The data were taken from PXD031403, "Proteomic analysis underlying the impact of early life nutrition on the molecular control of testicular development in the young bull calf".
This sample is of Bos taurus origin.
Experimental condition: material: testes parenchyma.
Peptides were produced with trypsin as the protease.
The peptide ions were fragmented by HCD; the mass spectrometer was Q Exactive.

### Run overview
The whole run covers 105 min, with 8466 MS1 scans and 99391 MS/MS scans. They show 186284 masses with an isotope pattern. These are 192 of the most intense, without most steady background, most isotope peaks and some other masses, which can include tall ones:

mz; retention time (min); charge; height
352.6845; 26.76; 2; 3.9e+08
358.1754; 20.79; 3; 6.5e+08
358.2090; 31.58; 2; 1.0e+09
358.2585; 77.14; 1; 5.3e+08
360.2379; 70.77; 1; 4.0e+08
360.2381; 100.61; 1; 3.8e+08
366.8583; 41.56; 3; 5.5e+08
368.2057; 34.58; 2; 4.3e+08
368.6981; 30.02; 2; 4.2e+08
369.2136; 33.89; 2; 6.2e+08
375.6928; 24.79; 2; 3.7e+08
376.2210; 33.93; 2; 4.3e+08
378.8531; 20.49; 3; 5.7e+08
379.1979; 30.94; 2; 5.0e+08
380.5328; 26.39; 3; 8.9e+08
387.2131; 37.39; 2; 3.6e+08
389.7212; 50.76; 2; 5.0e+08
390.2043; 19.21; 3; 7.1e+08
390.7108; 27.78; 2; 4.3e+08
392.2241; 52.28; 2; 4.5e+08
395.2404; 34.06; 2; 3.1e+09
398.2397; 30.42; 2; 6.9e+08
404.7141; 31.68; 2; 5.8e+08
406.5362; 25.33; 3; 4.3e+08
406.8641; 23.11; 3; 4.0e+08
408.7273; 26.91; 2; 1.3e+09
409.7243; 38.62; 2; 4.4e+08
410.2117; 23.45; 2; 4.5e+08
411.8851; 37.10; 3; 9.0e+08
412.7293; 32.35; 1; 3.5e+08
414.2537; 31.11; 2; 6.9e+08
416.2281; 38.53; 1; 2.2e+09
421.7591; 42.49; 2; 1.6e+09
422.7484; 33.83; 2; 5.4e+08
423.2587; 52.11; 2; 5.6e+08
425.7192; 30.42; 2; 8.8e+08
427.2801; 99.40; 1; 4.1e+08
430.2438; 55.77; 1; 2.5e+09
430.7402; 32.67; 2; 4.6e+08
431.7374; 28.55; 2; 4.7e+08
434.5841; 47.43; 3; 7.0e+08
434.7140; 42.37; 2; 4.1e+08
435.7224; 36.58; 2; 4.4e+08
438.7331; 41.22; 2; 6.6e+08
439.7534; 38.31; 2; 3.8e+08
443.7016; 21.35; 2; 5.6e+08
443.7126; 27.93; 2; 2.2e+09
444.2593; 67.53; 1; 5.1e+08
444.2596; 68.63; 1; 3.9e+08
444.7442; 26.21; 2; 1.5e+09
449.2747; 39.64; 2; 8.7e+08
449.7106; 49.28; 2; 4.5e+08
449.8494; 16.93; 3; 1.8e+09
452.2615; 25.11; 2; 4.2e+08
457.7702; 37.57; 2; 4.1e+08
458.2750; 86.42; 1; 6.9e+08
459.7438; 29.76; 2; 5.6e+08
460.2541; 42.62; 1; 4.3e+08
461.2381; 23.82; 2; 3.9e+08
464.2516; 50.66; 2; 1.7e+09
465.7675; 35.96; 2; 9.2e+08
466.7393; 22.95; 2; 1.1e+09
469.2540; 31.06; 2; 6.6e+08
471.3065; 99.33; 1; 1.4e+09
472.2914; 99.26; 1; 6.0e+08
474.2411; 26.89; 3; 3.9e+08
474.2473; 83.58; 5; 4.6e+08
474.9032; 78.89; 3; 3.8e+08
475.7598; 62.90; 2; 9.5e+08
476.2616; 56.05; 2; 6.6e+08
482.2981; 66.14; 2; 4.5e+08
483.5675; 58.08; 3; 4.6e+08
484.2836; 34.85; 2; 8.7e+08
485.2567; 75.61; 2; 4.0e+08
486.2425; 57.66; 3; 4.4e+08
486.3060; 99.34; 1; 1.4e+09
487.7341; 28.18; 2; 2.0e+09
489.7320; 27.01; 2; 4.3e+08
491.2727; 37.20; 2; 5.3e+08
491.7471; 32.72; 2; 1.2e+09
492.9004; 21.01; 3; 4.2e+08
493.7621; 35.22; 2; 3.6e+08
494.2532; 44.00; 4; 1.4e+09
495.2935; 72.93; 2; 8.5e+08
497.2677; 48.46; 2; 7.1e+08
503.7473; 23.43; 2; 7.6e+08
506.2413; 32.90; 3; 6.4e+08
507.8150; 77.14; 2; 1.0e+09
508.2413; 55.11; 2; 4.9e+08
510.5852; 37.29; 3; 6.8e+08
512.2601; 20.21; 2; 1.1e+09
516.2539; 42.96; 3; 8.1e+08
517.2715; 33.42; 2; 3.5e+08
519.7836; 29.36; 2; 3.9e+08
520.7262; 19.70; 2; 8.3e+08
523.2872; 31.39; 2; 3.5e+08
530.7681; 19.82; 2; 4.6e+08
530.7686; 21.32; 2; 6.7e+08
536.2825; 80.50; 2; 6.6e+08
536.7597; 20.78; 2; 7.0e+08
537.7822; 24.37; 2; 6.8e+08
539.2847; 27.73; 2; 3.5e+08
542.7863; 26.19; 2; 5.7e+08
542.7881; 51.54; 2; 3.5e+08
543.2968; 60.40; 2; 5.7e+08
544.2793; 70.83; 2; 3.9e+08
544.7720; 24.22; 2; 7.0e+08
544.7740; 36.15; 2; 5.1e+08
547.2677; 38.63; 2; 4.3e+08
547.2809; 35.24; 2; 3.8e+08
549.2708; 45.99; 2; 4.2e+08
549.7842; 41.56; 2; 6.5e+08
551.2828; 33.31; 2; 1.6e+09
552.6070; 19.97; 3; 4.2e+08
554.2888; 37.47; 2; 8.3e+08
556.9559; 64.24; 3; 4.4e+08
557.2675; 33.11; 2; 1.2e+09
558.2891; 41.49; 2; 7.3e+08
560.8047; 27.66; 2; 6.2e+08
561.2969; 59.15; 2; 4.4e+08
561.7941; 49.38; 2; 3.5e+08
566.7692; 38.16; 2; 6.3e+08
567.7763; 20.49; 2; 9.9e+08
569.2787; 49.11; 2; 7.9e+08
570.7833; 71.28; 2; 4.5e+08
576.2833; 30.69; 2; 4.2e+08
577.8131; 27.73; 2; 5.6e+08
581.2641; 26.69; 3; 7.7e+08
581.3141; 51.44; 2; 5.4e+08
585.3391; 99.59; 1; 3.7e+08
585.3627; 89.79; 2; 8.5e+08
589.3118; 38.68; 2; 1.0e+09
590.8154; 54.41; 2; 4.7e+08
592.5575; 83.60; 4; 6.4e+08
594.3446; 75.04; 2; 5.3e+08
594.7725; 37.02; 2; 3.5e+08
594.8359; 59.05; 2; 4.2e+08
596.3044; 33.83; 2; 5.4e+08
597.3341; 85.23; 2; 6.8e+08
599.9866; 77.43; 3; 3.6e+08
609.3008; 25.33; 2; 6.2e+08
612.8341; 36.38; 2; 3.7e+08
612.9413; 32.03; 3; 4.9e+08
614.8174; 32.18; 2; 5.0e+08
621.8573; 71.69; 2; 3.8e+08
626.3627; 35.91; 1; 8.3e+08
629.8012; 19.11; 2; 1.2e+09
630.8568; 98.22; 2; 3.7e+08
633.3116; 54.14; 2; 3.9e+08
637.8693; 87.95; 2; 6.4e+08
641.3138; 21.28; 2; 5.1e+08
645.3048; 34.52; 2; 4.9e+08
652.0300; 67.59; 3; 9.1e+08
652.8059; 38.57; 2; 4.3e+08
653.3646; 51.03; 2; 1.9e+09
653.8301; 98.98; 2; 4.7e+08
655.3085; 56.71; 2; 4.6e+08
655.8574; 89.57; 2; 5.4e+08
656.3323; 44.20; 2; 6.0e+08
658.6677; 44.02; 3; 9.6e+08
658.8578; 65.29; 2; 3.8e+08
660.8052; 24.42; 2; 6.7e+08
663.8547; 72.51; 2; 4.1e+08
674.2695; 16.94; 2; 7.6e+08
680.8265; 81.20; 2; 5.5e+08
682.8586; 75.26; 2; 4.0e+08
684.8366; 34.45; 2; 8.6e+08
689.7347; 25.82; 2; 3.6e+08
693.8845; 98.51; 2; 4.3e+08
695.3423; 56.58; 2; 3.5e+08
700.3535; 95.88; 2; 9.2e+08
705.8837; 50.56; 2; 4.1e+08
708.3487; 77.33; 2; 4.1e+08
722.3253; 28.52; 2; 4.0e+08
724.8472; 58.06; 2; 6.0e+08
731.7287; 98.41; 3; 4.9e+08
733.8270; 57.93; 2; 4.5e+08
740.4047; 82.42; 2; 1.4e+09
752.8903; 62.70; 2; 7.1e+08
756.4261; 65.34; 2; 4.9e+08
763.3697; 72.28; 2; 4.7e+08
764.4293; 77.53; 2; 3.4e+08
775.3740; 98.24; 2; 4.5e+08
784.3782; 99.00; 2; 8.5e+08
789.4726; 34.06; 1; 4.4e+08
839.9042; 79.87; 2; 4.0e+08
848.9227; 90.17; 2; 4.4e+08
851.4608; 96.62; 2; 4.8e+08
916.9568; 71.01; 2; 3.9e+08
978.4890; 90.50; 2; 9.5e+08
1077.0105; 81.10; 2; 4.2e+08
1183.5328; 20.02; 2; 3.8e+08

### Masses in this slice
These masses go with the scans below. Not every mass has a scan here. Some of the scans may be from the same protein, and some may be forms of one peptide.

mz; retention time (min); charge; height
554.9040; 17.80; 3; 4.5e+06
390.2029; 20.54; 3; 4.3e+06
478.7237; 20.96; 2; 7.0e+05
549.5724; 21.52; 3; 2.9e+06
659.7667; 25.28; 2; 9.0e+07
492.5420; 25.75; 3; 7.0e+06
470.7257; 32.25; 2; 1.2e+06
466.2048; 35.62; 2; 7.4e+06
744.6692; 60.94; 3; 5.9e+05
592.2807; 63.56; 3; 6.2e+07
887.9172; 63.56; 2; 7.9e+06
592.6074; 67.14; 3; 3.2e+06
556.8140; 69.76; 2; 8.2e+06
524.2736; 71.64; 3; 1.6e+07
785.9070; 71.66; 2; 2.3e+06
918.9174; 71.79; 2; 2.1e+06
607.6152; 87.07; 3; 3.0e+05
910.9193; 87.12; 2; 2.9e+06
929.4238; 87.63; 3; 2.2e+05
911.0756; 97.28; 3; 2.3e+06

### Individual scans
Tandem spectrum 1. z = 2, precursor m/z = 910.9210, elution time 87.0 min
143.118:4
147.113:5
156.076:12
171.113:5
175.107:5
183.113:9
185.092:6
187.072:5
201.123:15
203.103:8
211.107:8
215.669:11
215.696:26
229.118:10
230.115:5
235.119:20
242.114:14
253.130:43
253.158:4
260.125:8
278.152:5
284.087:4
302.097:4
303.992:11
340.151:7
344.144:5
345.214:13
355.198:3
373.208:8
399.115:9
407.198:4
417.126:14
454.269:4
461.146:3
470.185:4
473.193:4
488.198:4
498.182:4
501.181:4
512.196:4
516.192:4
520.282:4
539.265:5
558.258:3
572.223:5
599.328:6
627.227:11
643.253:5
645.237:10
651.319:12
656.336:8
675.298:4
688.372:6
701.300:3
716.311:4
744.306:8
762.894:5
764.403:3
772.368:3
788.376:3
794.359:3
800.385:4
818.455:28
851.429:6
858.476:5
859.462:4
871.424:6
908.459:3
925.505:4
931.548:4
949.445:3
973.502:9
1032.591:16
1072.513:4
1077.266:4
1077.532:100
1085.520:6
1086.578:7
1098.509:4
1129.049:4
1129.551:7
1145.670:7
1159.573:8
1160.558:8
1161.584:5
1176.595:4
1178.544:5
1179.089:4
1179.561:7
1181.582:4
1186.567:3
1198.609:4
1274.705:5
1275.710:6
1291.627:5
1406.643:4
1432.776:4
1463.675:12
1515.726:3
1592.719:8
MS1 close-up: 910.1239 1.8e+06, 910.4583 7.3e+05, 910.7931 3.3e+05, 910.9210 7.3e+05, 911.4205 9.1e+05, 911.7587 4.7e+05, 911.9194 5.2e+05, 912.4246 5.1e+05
Candidates, best first:
1) EVEGDDVPESIMLEMK (confidence 99%)
Protein: Heterogeneous nuclear ribonucleoprotein U-like protein 2 (HNRNPUL2, E1BNQ9)
Peak identities:
  1077.532 y9
  201.123 a2
  417.126 internal EGDD
  1463.675 y13
  651.319 y5
  627.227 b6-H2O
  645.237 b6
  229.118 b2
  1159.573 y10-NH3
  744.306 b7
  211.107 b2-H2O
  1592.719 y14
  340.151 b3-H2O
  851.429 y7
  1291.627 y11
  278.152 y2
  147.113 y1
  539.265 y9^2+
  302.097 internal EGD
  1406.643 y12
  1176.595 y10
  520.282 y4
  284.087 internal EGD-H2O
  512.196 b5-H2O
  407.198 y3
  716.311 a7
  558.258 internal PESIM
  764.403 y6
Further peaks fit a co-eluting peptide: SATQSAEITIPVTFQAR (2+, m/z 910.48): b3 260.125, b7 675.298, b8 788.376, y7 818.455, y9 1032.591, y10 1145.670, y11 1274.705, y13 1432.776

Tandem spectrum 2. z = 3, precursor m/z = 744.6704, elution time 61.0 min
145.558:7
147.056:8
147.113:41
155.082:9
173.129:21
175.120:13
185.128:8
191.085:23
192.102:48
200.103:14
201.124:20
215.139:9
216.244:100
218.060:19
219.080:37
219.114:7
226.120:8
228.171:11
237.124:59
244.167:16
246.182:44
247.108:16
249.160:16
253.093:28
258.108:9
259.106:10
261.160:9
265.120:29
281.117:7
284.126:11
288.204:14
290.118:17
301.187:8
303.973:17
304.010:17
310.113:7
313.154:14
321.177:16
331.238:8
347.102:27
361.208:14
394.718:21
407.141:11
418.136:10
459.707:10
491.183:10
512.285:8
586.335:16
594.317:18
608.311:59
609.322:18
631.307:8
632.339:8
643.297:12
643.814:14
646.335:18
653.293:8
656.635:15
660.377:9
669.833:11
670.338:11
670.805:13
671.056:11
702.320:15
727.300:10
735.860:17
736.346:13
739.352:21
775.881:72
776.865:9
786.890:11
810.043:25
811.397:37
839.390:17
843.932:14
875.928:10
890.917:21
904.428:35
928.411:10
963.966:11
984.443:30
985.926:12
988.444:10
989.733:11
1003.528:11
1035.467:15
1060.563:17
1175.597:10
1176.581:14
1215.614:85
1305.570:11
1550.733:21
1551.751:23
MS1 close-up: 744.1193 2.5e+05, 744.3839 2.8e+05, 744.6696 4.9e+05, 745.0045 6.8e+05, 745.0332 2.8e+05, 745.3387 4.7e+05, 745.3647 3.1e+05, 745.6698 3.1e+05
Candidates, best first:
1) YTC(cam)GEAPDYDK(cam)SQWLDVK (confidence 70%)
Protein: Glutathione S-transferase (GSTM3, Q2KIV8), if the peptide is right
Peak identities:
  775.881 y12^2+
  237.124 a2
  246.182 y2
  147.113 y1
  811.397 y13^2+
  904.428 y15^2+
  984.443 y16^2+
  265.120 b2
  347.102 internal C(cam)GE
  1550.733 y12
  394.718 y6^2+
  1060.563 y8
  247.108 b2-H2O
  656.635 y16^3+
  361.208 y3
  228.171 y2-H2O
  670.338 y10^2+ isotope
  284.126 internal APD
  407.141 b3-H2O
  669.833 y10^2+
  418.136 internal C(cam)GEA
  1175.597 y9
  875.928 y14^2+
  258.108 internal GEA
  660.377 y5

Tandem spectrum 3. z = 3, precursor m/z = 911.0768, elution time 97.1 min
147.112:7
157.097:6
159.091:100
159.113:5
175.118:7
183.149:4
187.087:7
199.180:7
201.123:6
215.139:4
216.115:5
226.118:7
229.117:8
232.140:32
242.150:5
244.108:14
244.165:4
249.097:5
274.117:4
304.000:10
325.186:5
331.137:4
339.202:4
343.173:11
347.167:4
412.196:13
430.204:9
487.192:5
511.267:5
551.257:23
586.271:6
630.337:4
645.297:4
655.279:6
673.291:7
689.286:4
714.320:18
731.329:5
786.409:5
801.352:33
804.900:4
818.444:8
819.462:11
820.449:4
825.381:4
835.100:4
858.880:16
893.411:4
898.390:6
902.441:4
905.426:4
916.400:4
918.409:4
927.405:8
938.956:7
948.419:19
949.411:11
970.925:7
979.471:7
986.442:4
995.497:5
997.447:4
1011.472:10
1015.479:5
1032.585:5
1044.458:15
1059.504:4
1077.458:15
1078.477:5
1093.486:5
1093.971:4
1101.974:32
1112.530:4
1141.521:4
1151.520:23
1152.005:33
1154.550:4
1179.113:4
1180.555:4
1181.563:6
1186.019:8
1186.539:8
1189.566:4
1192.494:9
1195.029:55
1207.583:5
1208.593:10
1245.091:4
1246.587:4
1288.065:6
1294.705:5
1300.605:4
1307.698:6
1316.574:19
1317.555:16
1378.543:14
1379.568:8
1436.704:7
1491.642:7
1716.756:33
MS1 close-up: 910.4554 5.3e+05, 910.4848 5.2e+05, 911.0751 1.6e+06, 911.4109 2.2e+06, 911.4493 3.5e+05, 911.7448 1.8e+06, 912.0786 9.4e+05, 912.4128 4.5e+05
Candidates, best first:
1) VGWSVDFSHPQLGEDEFSYGFDGR (confidence 99%)
Protein: Heterogeneous nuclear ribonucleoprotein U-like protein 2 (HNRNPUL2, E1BNQ9)
Peak identities:
  159.091 immonium W
  1195.029 y21^2+
  801.352 y7
  1716.756 y15
  1101.974 y19^2+
  232.140 y2
  551.257 y5
  1151.520 y20^2+
  1316.574 y23^2+
  948.419 y8
  714.320 y6
  858.880 y15^2+
  1044.458 y18^2+
  1077.458 y9
  244.108 internal GW
  1378.543 y12
  412.196 b4-H2O
  343.173 b3
  1192.494 y10
  430.204 b4
  927.405 y16^2+
  1186.019 y21-H2O^2+
  1491.642 y13
  226.118 internal PQ
  970.925 y17^2+
  175.118 y1
  1288.065 y22^2+
  157.097 b2
  1015.479 b9
  487.192 internal DFSH
  216.115 internal GW-CO
  511.267 b5-H2O
  242.150 internal QL
  918.409 y16-H2O^2+
  274.117 internal WS
  339.202 internal PQL
  347.167 y3
  1112.530 b10
  997.447 b9-H2O
  331.137 internal GWS

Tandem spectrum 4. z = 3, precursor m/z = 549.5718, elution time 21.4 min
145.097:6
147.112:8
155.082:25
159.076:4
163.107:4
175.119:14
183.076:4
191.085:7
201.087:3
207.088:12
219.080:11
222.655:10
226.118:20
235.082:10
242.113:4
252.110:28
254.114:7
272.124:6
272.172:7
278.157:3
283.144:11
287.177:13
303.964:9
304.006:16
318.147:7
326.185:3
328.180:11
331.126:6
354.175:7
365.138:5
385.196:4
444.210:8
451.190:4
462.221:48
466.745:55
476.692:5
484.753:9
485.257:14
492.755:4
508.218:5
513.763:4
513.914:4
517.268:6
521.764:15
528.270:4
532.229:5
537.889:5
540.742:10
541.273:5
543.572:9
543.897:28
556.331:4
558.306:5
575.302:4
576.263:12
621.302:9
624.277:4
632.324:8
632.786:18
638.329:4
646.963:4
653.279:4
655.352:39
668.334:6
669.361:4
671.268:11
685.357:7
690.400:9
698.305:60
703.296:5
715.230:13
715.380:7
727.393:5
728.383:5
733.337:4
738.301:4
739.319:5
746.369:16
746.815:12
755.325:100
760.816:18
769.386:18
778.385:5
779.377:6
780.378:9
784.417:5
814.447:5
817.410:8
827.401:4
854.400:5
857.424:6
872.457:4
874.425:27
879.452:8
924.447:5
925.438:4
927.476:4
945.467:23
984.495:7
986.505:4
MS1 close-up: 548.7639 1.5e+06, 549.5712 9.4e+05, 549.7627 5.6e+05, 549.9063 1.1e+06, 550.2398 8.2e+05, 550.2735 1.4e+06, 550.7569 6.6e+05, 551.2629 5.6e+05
Candidates, best first:
1) HNMC(cam)GDTEEERIR (confidence 99%)
Protein: Glutathione S-transferase (GSTM3, Q2KIV8)
Peak identities:
  755.325 y12^2+
  698.305 y11^2+
  466.745 y7^2+
  543.897 p-NH3^3+
  252.110 b2
  632.786 y10^2+
  175.119 y1
  715.230 b6
  287.177 y4^2+
  746.815 y12-NH3^2+
  222.655 y3^2+
  235.082 b2-NH3
  543.572 p-H2O^3+
  685.357 y5-NH3
  365.138 b3-H2O
  624.277 y10-NH3^2+

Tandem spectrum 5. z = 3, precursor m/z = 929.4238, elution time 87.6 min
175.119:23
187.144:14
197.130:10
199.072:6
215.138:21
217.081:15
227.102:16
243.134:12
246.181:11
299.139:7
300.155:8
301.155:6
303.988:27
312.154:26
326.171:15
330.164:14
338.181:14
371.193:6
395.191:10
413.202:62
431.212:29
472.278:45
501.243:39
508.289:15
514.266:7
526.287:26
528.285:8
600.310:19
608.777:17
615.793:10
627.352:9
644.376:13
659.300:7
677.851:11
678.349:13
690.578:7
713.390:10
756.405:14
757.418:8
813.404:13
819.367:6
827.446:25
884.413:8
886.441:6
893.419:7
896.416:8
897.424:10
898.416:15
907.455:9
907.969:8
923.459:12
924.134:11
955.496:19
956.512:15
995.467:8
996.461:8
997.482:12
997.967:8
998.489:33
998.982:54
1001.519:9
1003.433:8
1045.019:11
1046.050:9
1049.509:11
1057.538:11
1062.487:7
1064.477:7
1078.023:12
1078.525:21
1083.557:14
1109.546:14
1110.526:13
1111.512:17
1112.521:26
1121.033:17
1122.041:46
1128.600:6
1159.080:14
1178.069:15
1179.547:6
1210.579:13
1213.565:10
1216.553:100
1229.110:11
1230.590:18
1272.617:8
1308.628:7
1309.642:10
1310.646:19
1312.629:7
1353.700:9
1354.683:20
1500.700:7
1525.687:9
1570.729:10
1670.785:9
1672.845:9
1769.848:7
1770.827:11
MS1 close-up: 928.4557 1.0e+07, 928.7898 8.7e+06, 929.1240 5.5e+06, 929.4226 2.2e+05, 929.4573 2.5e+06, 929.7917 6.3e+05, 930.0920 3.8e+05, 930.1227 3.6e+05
Candidates, best first:
1) SAASYM(ox)LFDPEDNVM(ox)QQNLVYYR (confidence 90%)
Protein: Endoplasmic reticulum protein SC65 (P3H4, F1MC10)
Peak identities:
  501.243 y3
  827.446 y6
  175.119 y1
  955.496 y7
  600.310 y4
  1230.590 y9
  338.181 y2
  1083.557 y8
  713.390 y5
  615.793 y9^2+
  1213.565 y9-NH3
  884.413 y14-NH3^2+
  1312.629 y10-NH3
  299.139 b4-H2O

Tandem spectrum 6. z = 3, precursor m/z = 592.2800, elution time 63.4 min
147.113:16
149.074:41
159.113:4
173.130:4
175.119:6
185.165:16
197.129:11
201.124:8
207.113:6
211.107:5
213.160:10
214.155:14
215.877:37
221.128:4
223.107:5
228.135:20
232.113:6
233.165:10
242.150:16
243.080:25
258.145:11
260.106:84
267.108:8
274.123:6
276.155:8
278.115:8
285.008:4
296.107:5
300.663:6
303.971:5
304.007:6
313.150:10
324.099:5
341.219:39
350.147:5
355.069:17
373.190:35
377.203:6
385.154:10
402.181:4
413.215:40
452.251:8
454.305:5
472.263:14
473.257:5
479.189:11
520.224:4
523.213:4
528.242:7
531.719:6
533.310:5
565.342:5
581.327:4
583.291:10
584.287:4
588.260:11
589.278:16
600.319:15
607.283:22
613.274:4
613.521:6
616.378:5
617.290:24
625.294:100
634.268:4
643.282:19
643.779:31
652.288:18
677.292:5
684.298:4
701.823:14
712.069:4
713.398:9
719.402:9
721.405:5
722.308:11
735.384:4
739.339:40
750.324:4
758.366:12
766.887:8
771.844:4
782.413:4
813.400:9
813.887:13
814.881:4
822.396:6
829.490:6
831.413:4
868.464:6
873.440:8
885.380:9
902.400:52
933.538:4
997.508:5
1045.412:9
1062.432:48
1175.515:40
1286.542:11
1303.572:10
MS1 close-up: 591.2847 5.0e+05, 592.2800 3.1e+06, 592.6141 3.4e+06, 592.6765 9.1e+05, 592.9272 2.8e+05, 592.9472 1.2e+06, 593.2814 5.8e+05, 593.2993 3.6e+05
Candidates, best first:
1) MQLVQLC(cam)YNPDHEK (confidence 99%)
Protein: Glutathione S-transferase (GSTM3, Q2KIV8)
Peak identities:
  625.294 y5
  260.106 b2
  902.400 y7
  1062.432 y8
  413.215 y3
  1175.515 y9
  739.339 y6
  341.219 internal QLV
  373.190 b3
  643.779 y10-NH3^2+
  243.080 b2-NH3
  607.283 y5-H2O
  228.135 internal VQ
  643.282 y10-H2O^2+
  652.288 y10^2+
  185.165 internal LV-CO
  242.150 internal QL
  147.113 y1
  600.319 b5
  214.155 internal QL-CO
  701.823 y11^2+
  472.263 b4
  813.887 y13-NH3^2+
  758.366 y12^2+
  1286.542 y10-NH3
  258.145 y2-H2O
  722.308 y6-NH3
  479.189 internal PDHE
  588.260 y9^2+
  313.150 y5^2+
  1303.572 y10
  213.160 internal LV
  583.291 b5-NH3
  885.380 y7-NH3
  1045.412 y8-NH3
  713.398 b6
  267.108 internal HE
  276.155 y2
  873.440 b7
  278.115 internal YN
  528.242 y4
  232.113 a2
  531.719 y8^2+
  822.396 y13^2+
  274.123 internal LC(cam)
  207.113 y3^2+
  350.147 internal PDH
  454.305 internal LVQL
  296.107 internal C(cam)Y-CO
  324.099 internal C(cam)Y
  402.181 internal QLC(cam)

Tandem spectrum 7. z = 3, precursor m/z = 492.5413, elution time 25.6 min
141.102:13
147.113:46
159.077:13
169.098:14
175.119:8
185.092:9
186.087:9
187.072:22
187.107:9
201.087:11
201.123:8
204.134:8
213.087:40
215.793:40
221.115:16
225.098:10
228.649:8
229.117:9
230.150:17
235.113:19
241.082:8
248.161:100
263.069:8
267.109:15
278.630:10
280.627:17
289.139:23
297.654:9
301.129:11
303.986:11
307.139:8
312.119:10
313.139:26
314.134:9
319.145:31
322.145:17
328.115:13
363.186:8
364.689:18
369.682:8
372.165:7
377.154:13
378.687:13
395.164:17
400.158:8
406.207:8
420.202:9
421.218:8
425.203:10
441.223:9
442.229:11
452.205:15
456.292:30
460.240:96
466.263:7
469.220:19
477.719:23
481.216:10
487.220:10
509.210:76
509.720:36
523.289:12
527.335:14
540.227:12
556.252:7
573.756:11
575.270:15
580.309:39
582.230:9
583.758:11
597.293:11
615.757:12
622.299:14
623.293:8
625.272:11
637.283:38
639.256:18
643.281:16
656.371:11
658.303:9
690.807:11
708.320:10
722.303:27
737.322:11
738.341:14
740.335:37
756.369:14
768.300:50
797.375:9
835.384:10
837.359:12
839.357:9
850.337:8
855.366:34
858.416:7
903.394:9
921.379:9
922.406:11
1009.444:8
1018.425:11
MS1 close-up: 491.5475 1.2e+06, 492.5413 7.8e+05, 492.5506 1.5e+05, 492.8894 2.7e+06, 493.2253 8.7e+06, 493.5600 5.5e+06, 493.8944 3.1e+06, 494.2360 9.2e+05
Candidates, best first: no peptide assigned

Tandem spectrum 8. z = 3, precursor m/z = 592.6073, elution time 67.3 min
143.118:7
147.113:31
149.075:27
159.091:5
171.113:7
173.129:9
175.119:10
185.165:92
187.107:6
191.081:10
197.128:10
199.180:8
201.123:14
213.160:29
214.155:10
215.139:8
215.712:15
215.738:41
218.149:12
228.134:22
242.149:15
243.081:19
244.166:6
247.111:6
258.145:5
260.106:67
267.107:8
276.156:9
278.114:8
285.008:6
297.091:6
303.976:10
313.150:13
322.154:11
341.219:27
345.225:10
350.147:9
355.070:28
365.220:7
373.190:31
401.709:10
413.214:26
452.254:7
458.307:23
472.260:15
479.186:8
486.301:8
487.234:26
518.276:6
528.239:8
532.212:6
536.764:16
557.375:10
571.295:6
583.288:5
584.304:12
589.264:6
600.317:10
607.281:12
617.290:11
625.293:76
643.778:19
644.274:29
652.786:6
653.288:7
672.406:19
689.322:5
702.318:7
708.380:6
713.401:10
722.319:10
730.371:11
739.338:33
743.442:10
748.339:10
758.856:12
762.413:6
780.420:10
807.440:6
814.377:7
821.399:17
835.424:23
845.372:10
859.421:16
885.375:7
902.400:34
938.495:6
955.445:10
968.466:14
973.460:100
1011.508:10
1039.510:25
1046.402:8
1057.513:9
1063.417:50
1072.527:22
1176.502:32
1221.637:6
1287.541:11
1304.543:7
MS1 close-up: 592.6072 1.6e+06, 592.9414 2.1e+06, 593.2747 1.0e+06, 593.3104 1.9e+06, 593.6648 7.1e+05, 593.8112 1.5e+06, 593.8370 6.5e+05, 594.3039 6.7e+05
Against scan 6, this peptide measures about 0.98 Da heavier. Recurring here: that scan's b5, b6, y1, y2, y3, y4, y5 and y5^2+. Moved by the same mass, divided by the ion's charge: scan 6's y8 to 1063.417, y8^2+ to 532.212, y9 to 1176.502, y10 to 1304.543, y10^2+ to 652.786.
Candidates, best first:
1) MQLVQLC(cam)YN(deam)PDHEK (confidence 50%)
Protein: Glutathione S-transferase (GSTM3, Q2KIV8), if the peptide is right
Peak identities:
  625.293 y5
  260.106 b2
  1063.417 y8
  1176.502 y9
  147.113 y1
  373.190 b3
  644.274 y10-NH3^2+
  341.219 internal QLV
  413.214 y3
  643.778 y10-H2O^2+
  243.081 b2-NH3
  472.260 b4
  313.150 y5^2+
  758.856 y12^2+
  607.281 y5-H2O
  1287.541 y10-NH3
  713.401 b6
  600.317 b5
  722.319 y6-H2O
  276.156 y2
  350.147 internal PDH
  528.239 y4
  479.186 internal PDHE
  1046.402 y8-NH3
  885.375 y7-H2O
  1304.543 y10
  702.318 y11^2+
  653.288 y10^2+ isotope
  814.377 y13-NH3^2+
  652.786 y10^2+
  532.212 y8^2+
  258.145 y2-H2O
  583.288 b5-NH3

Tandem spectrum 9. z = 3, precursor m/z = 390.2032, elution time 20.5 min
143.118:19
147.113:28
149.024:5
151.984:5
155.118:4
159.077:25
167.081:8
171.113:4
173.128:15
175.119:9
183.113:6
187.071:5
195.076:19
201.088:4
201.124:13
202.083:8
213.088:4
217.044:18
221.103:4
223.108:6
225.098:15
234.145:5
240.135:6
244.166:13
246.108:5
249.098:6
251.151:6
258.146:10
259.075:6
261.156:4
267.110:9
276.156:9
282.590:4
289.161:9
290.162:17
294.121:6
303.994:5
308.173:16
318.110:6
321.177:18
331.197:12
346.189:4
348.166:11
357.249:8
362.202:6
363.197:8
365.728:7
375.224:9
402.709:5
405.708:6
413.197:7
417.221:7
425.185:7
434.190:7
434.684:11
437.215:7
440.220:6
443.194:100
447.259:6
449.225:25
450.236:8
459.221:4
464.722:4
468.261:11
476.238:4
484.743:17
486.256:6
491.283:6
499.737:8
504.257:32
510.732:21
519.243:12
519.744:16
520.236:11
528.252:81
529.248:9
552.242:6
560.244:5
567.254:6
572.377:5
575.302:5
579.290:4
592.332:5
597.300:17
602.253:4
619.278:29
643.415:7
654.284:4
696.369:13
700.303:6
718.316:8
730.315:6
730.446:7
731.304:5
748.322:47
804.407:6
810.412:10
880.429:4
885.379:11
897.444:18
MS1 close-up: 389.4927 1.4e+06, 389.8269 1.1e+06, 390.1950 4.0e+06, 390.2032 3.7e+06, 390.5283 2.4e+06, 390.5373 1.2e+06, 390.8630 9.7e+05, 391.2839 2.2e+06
Candidates, best first:
1) LSASNVEHSPK (confidence 99%)
Protein: MAP7 domain containing 1 (MAP7D1, A0A3Q1LNR7)
Peak identities:
  147.113 y1
  449.225 y8^2+
  897.444 y8
  597.300 y5
  484.743 y9^2+
  519.744 y10-NH3^2+
  173.128 a2
  244.166 y2
  696.369 y6
  201.124 b2
  331.197 y3
  468.261 y4
  810.412 y7
  440.220 y8-H2O^2+
  405.708 y7^2+
  183.113 b2-H2O
  246.108 internal SAS
  579.290 y5-H2O

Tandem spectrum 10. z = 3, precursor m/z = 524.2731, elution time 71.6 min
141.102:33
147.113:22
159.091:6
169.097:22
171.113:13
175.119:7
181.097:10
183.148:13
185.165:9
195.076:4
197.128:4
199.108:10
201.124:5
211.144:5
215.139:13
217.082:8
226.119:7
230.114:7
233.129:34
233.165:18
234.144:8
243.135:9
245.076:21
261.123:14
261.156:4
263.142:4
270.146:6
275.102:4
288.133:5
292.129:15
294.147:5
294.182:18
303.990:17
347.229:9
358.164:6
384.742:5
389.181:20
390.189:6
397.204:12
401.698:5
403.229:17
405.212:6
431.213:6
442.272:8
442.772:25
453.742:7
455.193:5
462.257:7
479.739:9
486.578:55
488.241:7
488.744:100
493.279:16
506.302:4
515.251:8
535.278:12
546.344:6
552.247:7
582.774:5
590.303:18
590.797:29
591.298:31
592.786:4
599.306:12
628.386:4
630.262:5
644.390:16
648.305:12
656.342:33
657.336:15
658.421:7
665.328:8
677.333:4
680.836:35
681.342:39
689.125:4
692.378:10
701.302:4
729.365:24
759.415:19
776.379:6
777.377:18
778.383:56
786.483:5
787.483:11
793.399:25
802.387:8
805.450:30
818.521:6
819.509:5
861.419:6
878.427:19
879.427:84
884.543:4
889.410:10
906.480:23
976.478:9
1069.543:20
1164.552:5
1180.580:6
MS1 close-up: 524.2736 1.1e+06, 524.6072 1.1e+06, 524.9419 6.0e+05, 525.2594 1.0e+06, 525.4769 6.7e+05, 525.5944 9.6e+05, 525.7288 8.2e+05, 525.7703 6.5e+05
Candidates, best first:
1) LPYQYLHYAQFK (confidence 99%)
Protein: Endoplasmic reticulum protein SC65 (P3H4, F1MC10)
Peak identities:
  486.578 y11^3+
  681.342 y10^2+ isotope
  680.836 y10^2+
  656.342 y5
  591.298 y9-NH3^2+ isotope
  590.797 y9-NH3^2+
  793.399 y6
  729.365 y11^2+
  906.480 y7
  147.113 y1
  1069.543 y8
  389.181 internal PYQ
  294.182 y2
  493.279 y4
  183.148 a2
  535.278 y8^2+
  397.204 y6^2+
  599.306 y9^2+
  648.305 b5-NH3
  665.328 b5
  802.387 internal PYQYLH
  453.742 y7^2+
  552.247 internal PYQY
  405.212 y3-NH3
  1180.580 y9-NH3
  776.379 y6-NH3
  211.144 b2
  455.193 internal YQY

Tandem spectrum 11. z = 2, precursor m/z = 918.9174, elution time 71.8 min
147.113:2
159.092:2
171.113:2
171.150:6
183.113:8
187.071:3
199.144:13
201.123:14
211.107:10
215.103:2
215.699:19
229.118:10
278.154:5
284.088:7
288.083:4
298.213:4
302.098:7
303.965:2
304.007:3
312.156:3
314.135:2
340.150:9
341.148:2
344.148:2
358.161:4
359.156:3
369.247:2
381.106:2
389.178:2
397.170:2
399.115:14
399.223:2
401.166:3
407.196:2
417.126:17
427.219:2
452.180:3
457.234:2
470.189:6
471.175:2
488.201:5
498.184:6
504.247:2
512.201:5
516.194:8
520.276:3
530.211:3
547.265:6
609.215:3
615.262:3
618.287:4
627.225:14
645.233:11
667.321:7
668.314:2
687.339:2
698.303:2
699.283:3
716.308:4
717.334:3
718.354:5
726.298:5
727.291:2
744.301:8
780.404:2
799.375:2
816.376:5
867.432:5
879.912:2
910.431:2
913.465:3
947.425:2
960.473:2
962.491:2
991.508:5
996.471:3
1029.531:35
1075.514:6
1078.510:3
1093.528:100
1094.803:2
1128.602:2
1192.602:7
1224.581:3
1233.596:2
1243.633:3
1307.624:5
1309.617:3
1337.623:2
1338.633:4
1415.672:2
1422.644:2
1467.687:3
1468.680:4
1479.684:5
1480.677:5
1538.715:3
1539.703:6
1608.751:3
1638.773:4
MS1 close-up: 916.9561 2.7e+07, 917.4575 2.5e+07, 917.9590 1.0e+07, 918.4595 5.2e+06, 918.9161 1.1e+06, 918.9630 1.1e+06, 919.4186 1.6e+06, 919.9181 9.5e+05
Relative to scan 1, this peptide measures about 15.99 Da heavier. The peaks in common include that scan's b2, b6, b7, y1, y2, y3 and y4. Shifted by that mass, divided by the ion's charge: that scan's y5 to 667.321, y6 to 780.404, y7 to 867.432, y9 to 1093.528, y9^2+ to 547.265.
Candidates, best first:
1) EVEGDDVPESIM(ox)LEMK (confidence 99%)
Protein: Heterogeneous nuclear ribonucleoprotein U-like protein 2 (HNRNPUL2, E1BNQ9)
Peak identities:
  1093.528 y9
  1029.531 y9-CH4SO
  417.126 internal EGDD
  201.123 a2
  627.225 b6-H2O
  645.233 b6
  229.118 b2
  211.107 b2-H2O
  340.150 b3-H2O
  744.301 b7
  1192.602 y10
  284.088 internal EGD-H2O
  302.098 internal EGD
  667.321 y5
  547.265 y9^2+
  1075.514 y9-H2O
  1480.677 y13 isotope
  1479.684 y13
  1307.624 y11
  726.298 b7-H2O
  278.154 y2
  867.432 y7
  512.201 b5-H2O
  716.308 a7
  358.161 b3
  288.083 internal GDD
  187.071 internal EG
  520.276 y4
  530.211 b5
  996.471 y8
  401.166 internal VEGD
  312.156 internal DVP
  780.404 y6
  407.196 y3
  1422.644 y12
  1128.602 y10-CH4SO
  147.113 y1
  687.339 internal PESIM(ox)L
  389.178 y3-H2O
  427.219 internal PESI
  397.170 b4-H2O
  1415.672 y13-CH4SO
  314.135 internal PES
  215.103 internal DV

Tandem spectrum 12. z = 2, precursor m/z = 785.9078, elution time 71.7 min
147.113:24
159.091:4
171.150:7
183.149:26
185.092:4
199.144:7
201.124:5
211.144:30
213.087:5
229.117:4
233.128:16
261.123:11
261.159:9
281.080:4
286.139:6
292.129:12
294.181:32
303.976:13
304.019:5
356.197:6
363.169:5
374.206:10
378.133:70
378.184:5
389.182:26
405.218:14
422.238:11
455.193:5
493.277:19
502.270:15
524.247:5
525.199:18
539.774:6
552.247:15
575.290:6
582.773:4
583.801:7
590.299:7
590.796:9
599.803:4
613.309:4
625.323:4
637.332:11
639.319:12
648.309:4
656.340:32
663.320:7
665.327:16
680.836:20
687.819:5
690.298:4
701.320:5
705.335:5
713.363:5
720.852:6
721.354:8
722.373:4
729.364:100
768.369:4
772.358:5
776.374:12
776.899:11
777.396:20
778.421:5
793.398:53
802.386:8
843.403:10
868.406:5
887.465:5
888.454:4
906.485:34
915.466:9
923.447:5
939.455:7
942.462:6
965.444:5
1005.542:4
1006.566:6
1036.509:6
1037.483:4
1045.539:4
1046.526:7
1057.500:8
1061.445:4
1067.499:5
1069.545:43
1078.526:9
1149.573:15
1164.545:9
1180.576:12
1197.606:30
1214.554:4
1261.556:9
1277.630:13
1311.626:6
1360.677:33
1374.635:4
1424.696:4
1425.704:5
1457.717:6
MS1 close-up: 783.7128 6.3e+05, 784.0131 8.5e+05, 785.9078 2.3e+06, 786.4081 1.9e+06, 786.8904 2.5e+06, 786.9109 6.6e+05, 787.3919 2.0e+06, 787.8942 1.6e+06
Same neutral mass as scan 10, at another charge and at about the same time. Shared peaks include that scan's y2, y4, y5, y6, y7, y8, y10^2+ and y11^2+.
Candidates, best first:
1) LPYQYLHYAQFK (confidence 99%)
Protein: Endoplasmic reticulum protein SC65 (P3H4, F1MC10)
Peak identities:
  729.364 y11^2+
  793.398 y6
  1069.545 y8
  906.485 y7
  1360.677 y10
  656.340 y5
  294.181 y2
  211.144 b2
  1197.606 y9
  389.182 internal PYQ
  183.149 a2
  147.113 y1
  777.396 p-NH3^2+
  680.836 y10^2+
  493.277 y4
  665.327 b5
  233.128 internal PY-CO
  1149.573 b9
  552.247 internal PYQY
  502.270 b4
  405.218 y3-NH3
  1277.630 b10
  1180.576 y9-NH3
  776.374 y6-NH3
  639.319 b10^2+
  292.129 internal YQ
  637.332 a5
  261.123 internal PY
  422.238 y3
  776.899 p-H2O^2+
  374.206 b3
  590.796 y9-NH3^2+
  915.466 b7
  1078.526 b8
  802.386 internal PYQYLH
  721.354 y11-NH3^2+ isotope
  539.774 b8^2+
  1457.717 y11
  356.197 b3-H2O
  720.852 y11-NH3^2+
  575.290 b9^2+
  1425.704 b11 isotope
  455.193 internal YQY
  1424.696 b11
  648.309 b5-NH3
Further peaks fit a co-eluting peptide: VVIGM(ox)DVAASEFYR (2+, m/z 786.89): b2 199.144, y5 701.320, y6 772.358, y7 843.403, y8 942.462, y9 1057.500, y11 1261.556, y12 1374.635

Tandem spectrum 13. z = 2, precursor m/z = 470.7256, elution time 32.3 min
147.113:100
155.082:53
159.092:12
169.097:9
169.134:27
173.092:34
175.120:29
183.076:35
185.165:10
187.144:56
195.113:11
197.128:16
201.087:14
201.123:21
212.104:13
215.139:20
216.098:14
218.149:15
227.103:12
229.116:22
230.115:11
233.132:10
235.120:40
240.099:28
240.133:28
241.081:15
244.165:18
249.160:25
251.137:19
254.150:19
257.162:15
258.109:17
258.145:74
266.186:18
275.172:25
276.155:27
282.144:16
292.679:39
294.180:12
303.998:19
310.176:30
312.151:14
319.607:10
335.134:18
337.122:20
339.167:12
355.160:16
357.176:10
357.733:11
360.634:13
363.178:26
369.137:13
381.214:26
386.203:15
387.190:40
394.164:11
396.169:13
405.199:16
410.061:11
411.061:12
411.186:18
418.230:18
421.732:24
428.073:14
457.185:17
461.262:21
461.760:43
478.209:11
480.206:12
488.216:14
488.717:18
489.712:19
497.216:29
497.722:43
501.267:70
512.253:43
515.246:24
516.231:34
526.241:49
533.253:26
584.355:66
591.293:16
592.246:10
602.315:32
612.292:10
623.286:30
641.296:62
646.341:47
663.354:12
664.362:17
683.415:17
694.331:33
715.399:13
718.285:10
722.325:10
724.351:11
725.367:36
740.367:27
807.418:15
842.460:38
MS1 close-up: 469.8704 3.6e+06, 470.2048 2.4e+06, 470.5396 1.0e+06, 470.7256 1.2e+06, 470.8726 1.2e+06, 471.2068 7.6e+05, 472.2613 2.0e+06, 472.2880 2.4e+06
Candidates, best first:
1) EAVEMAYK (confidence 99%)
Protein: Ubiquitin carboxyl-terminal hydrolase 47 (USP47, A0A3Q1NK97)
Peak identities:
  147.113 y1
  641.296 y5
  512.253 y4
  183.076 b2-H2O
  173.092 a2
  623.286 y5-H2O
  310.176 y2
  740.367 y6
  381.214 y3
  411.186 b4-H2O
  282.144 b3-H2O
  201.087 b2

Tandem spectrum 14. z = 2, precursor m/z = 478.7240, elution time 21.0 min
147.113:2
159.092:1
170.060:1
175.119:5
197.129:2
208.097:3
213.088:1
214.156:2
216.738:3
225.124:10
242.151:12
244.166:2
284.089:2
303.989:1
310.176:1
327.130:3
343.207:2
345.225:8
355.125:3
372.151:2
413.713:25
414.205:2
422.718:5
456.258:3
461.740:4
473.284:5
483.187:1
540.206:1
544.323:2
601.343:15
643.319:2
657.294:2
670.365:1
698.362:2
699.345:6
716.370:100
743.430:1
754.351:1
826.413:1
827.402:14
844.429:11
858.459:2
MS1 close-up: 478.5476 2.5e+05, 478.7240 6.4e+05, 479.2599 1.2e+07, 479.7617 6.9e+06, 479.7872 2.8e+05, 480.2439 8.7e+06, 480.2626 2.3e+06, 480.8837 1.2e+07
Against scan 13, this peptide measures about 16.00 Da heavier. The peaks in common include scan 13's y1 and y2. Moved by the same mass: that scan's y5 to 657.294.
Candidates, best first:
1) EAVEM(ox)AYK (confidence 90%)
Protein: Ubiquitin carboxyl-terminal hydrolase 47 (USP47, A0A3Q1NK97)
Peak identities:
  827.402 y7
  657.294 y5
  147.113 y1
  414.205 y7^2+
  310.176 y2

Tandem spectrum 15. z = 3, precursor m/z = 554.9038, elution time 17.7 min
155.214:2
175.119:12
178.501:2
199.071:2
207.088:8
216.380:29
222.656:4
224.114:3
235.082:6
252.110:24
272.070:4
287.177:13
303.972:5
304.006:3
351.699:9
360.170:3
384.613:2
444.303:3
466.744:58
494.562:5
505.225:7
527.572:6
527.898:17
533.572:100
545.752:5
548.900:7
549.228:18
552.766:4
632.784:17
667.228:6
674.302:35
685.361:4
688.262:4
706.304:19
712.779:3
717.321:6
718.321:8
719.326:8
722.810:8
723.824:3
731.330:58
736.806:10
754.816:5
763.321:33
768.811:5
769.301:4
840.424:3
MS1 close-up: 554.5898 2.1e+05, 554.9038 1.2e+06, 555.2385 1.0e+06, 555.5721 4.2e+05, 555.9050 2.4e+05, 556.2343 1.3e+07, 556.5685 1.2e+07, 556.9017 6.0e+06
Compared with scan 4, the neutral mass is about 16.00 Da heavier. The peaks in common include that scan's b2, y1, y3^2+, y4^2+, y7^2+ and y10^2+. Shifted by that mass, divided by the ion's charge: scan 4's y11^2+ to 706.304, y12^2+ to 763.321.
Candidates, best first:
1) HNM(ox)C(cam)GDTEEERIR (confidence 99%)
Protein: Glutathione S-transferase (GSTM3, Q2KIV8)
Peak identities:
  533.572 p-CH4SO^3+
  466.744 y7^2+
  674.302 y11-CH4SO^2+
  763.321 y12^2+
  252.110 b2
  706.304 y11^2+
  549.228 p-NH3^3+
  632.784 y10^2+
  287.177 y4^2+
  175.119 y1
  351.699 y5^2+
  548.900 p-H2O^3+
  667.228 b6-CH4SO
  235.082 b2-NH3
  754.816 y12-NH3^2+
  552.766 y9^2+
  222.656 y3^2+
  688.262 b11^2+
  685.361 y5-NH3
  224.114 a2
  444.303 y3

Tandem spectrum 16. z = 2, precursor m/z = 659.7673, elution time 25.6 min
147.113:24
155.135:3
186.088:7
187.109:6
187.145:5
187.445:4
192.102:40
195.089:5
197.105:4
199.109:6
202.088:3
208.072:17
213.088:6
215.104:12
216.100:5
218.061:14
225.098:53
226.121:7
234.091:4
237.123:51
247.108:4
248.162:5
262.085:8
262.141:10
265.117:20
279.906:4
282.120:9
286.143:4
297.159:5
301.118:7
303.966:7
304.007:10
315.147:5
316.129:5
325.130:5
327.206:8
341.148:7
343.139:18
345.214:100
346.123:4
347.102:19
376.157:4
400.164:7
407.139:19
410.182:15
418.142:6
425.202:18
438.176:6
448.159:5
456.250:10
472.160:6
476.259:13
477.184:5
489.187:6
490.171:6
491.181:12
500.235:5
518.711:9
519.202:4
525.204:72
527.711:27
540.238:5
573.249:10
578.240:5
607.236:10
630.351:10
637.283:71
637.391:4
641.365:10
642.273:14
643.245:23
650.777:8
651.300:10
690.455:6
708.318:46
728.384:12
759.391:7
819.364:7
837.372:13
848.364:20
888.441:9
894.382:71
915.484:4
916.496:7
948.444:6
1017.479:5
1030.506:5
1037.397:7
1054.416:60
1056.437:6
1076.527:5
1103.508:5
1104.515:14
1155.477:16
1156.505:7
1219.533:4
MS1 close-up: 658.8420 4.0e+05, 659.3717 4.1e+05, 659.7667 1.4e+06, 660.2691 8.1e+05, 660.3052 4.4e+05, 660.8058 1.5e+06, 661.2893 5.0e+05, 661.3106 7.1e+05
Candidates, best first:
1) YTC(cam)GEAPDYDK (confidence 99%)
Protein: Glutathione S-transferase (GSTM3, Q2KIV8)
Peak identities:
  637.283 y5
  894.382 y8
  1054.416 y9
  237.123 a2
  708.318 y6
  527.711 y9^2+
  147.113 y1
  265.117 b2
  407.139 b3-H2O
  347.102 internal C(cam)GE
  425.202 y3
  1155.477 y10
  410.182 y7-H2O^2+
  837.372 y7
  491.181 internal PDYD
  262.141 y2
  518.711 y9-H2O^2+
  1037.397 y9-NH3
  819.364 y7-H2O
  418.142 internal C(cam)GEA
  578.240 y10^2+
  540.238 y4
  519.202 y9-NH3^2+
  247.108 b2-H2O

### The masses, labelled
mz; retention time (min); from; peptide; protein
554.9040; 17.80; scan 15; HNM(ox)C(cam)GDTEEERIR; GSTM3
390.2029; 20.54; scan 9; LSASNVEHSPK; MAP7D1
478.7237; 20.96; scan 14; EAVEM(ox)AYK; USP47
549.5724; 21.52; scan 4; HNMC(cam)GDTEEERIR; GSTM3
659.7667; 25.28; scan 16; YTC(cam)GEAPDYDK; GSTM3
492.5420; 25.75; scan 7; not assigned; -
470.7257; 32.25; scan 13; EAVEMAYK; USP47
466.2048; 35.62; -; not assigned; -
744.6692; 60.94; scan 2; YTC(cam)GEAPDYDK(cam)SQWLDVK (uncertain); GSTM3, if the peptide is right
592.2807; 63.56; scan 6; MQLVQLC(cam)YNPDHEK; GSTM3
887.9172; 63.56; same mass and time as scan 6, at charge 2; MQLVQLC(cam)YNPDHEK; GSTM3
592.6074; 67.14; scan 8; MQLVQLC(cam)YN(deam)PDHEK (uncertain); GSTM3, if the peptide is right
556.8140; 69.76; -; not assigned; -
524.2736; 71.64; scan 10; LPYQYLHYAQFK; P3H4
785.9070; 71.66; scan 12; LPYQYLHYAQFK; P3H4
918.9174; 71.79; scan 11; EVEGDDVPESIM(ox)LEMK; HNRNPUL2
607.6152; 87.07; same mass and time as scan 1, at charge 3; EVEGDDVPESIMLEMK; HNRNPUL2
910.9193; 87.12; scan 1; EVEGDDVPESIMLEMK; HNRNPUL2
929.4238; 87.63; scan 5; SAASYM(ox)LFDPEDNVM(ox)QQNLVYYR; P3H4
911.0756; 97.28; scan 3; VGWSVDFSHPQLGEDEFSYGFDGR; HNRNPUL2

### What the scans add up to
- Scans 1, 3 and 11: 2 peptides of Heterogeneous nuclear ribonucleoprotein U-like protein 2 (HNRNPUL2, E1BNQ9). These scans cover residues 317-340 and 579-594 of its 749 residues.
- Scans 4, 6, 15 and 16: 3 peptides of Glutathione S-transferase (GSTM3, Q2KIV8). These scans cover residues 37-47, 88-100 and 113-126 of its 225 residues. Scans 2 and 8 may belong here too.
- Scans 5, 10 and 12: 2 peptides of Endoplasmic reticulum protein SC65 (P3H4, F1MC10). These scans cover residues 148-159 and 320-342 of its 442 residues.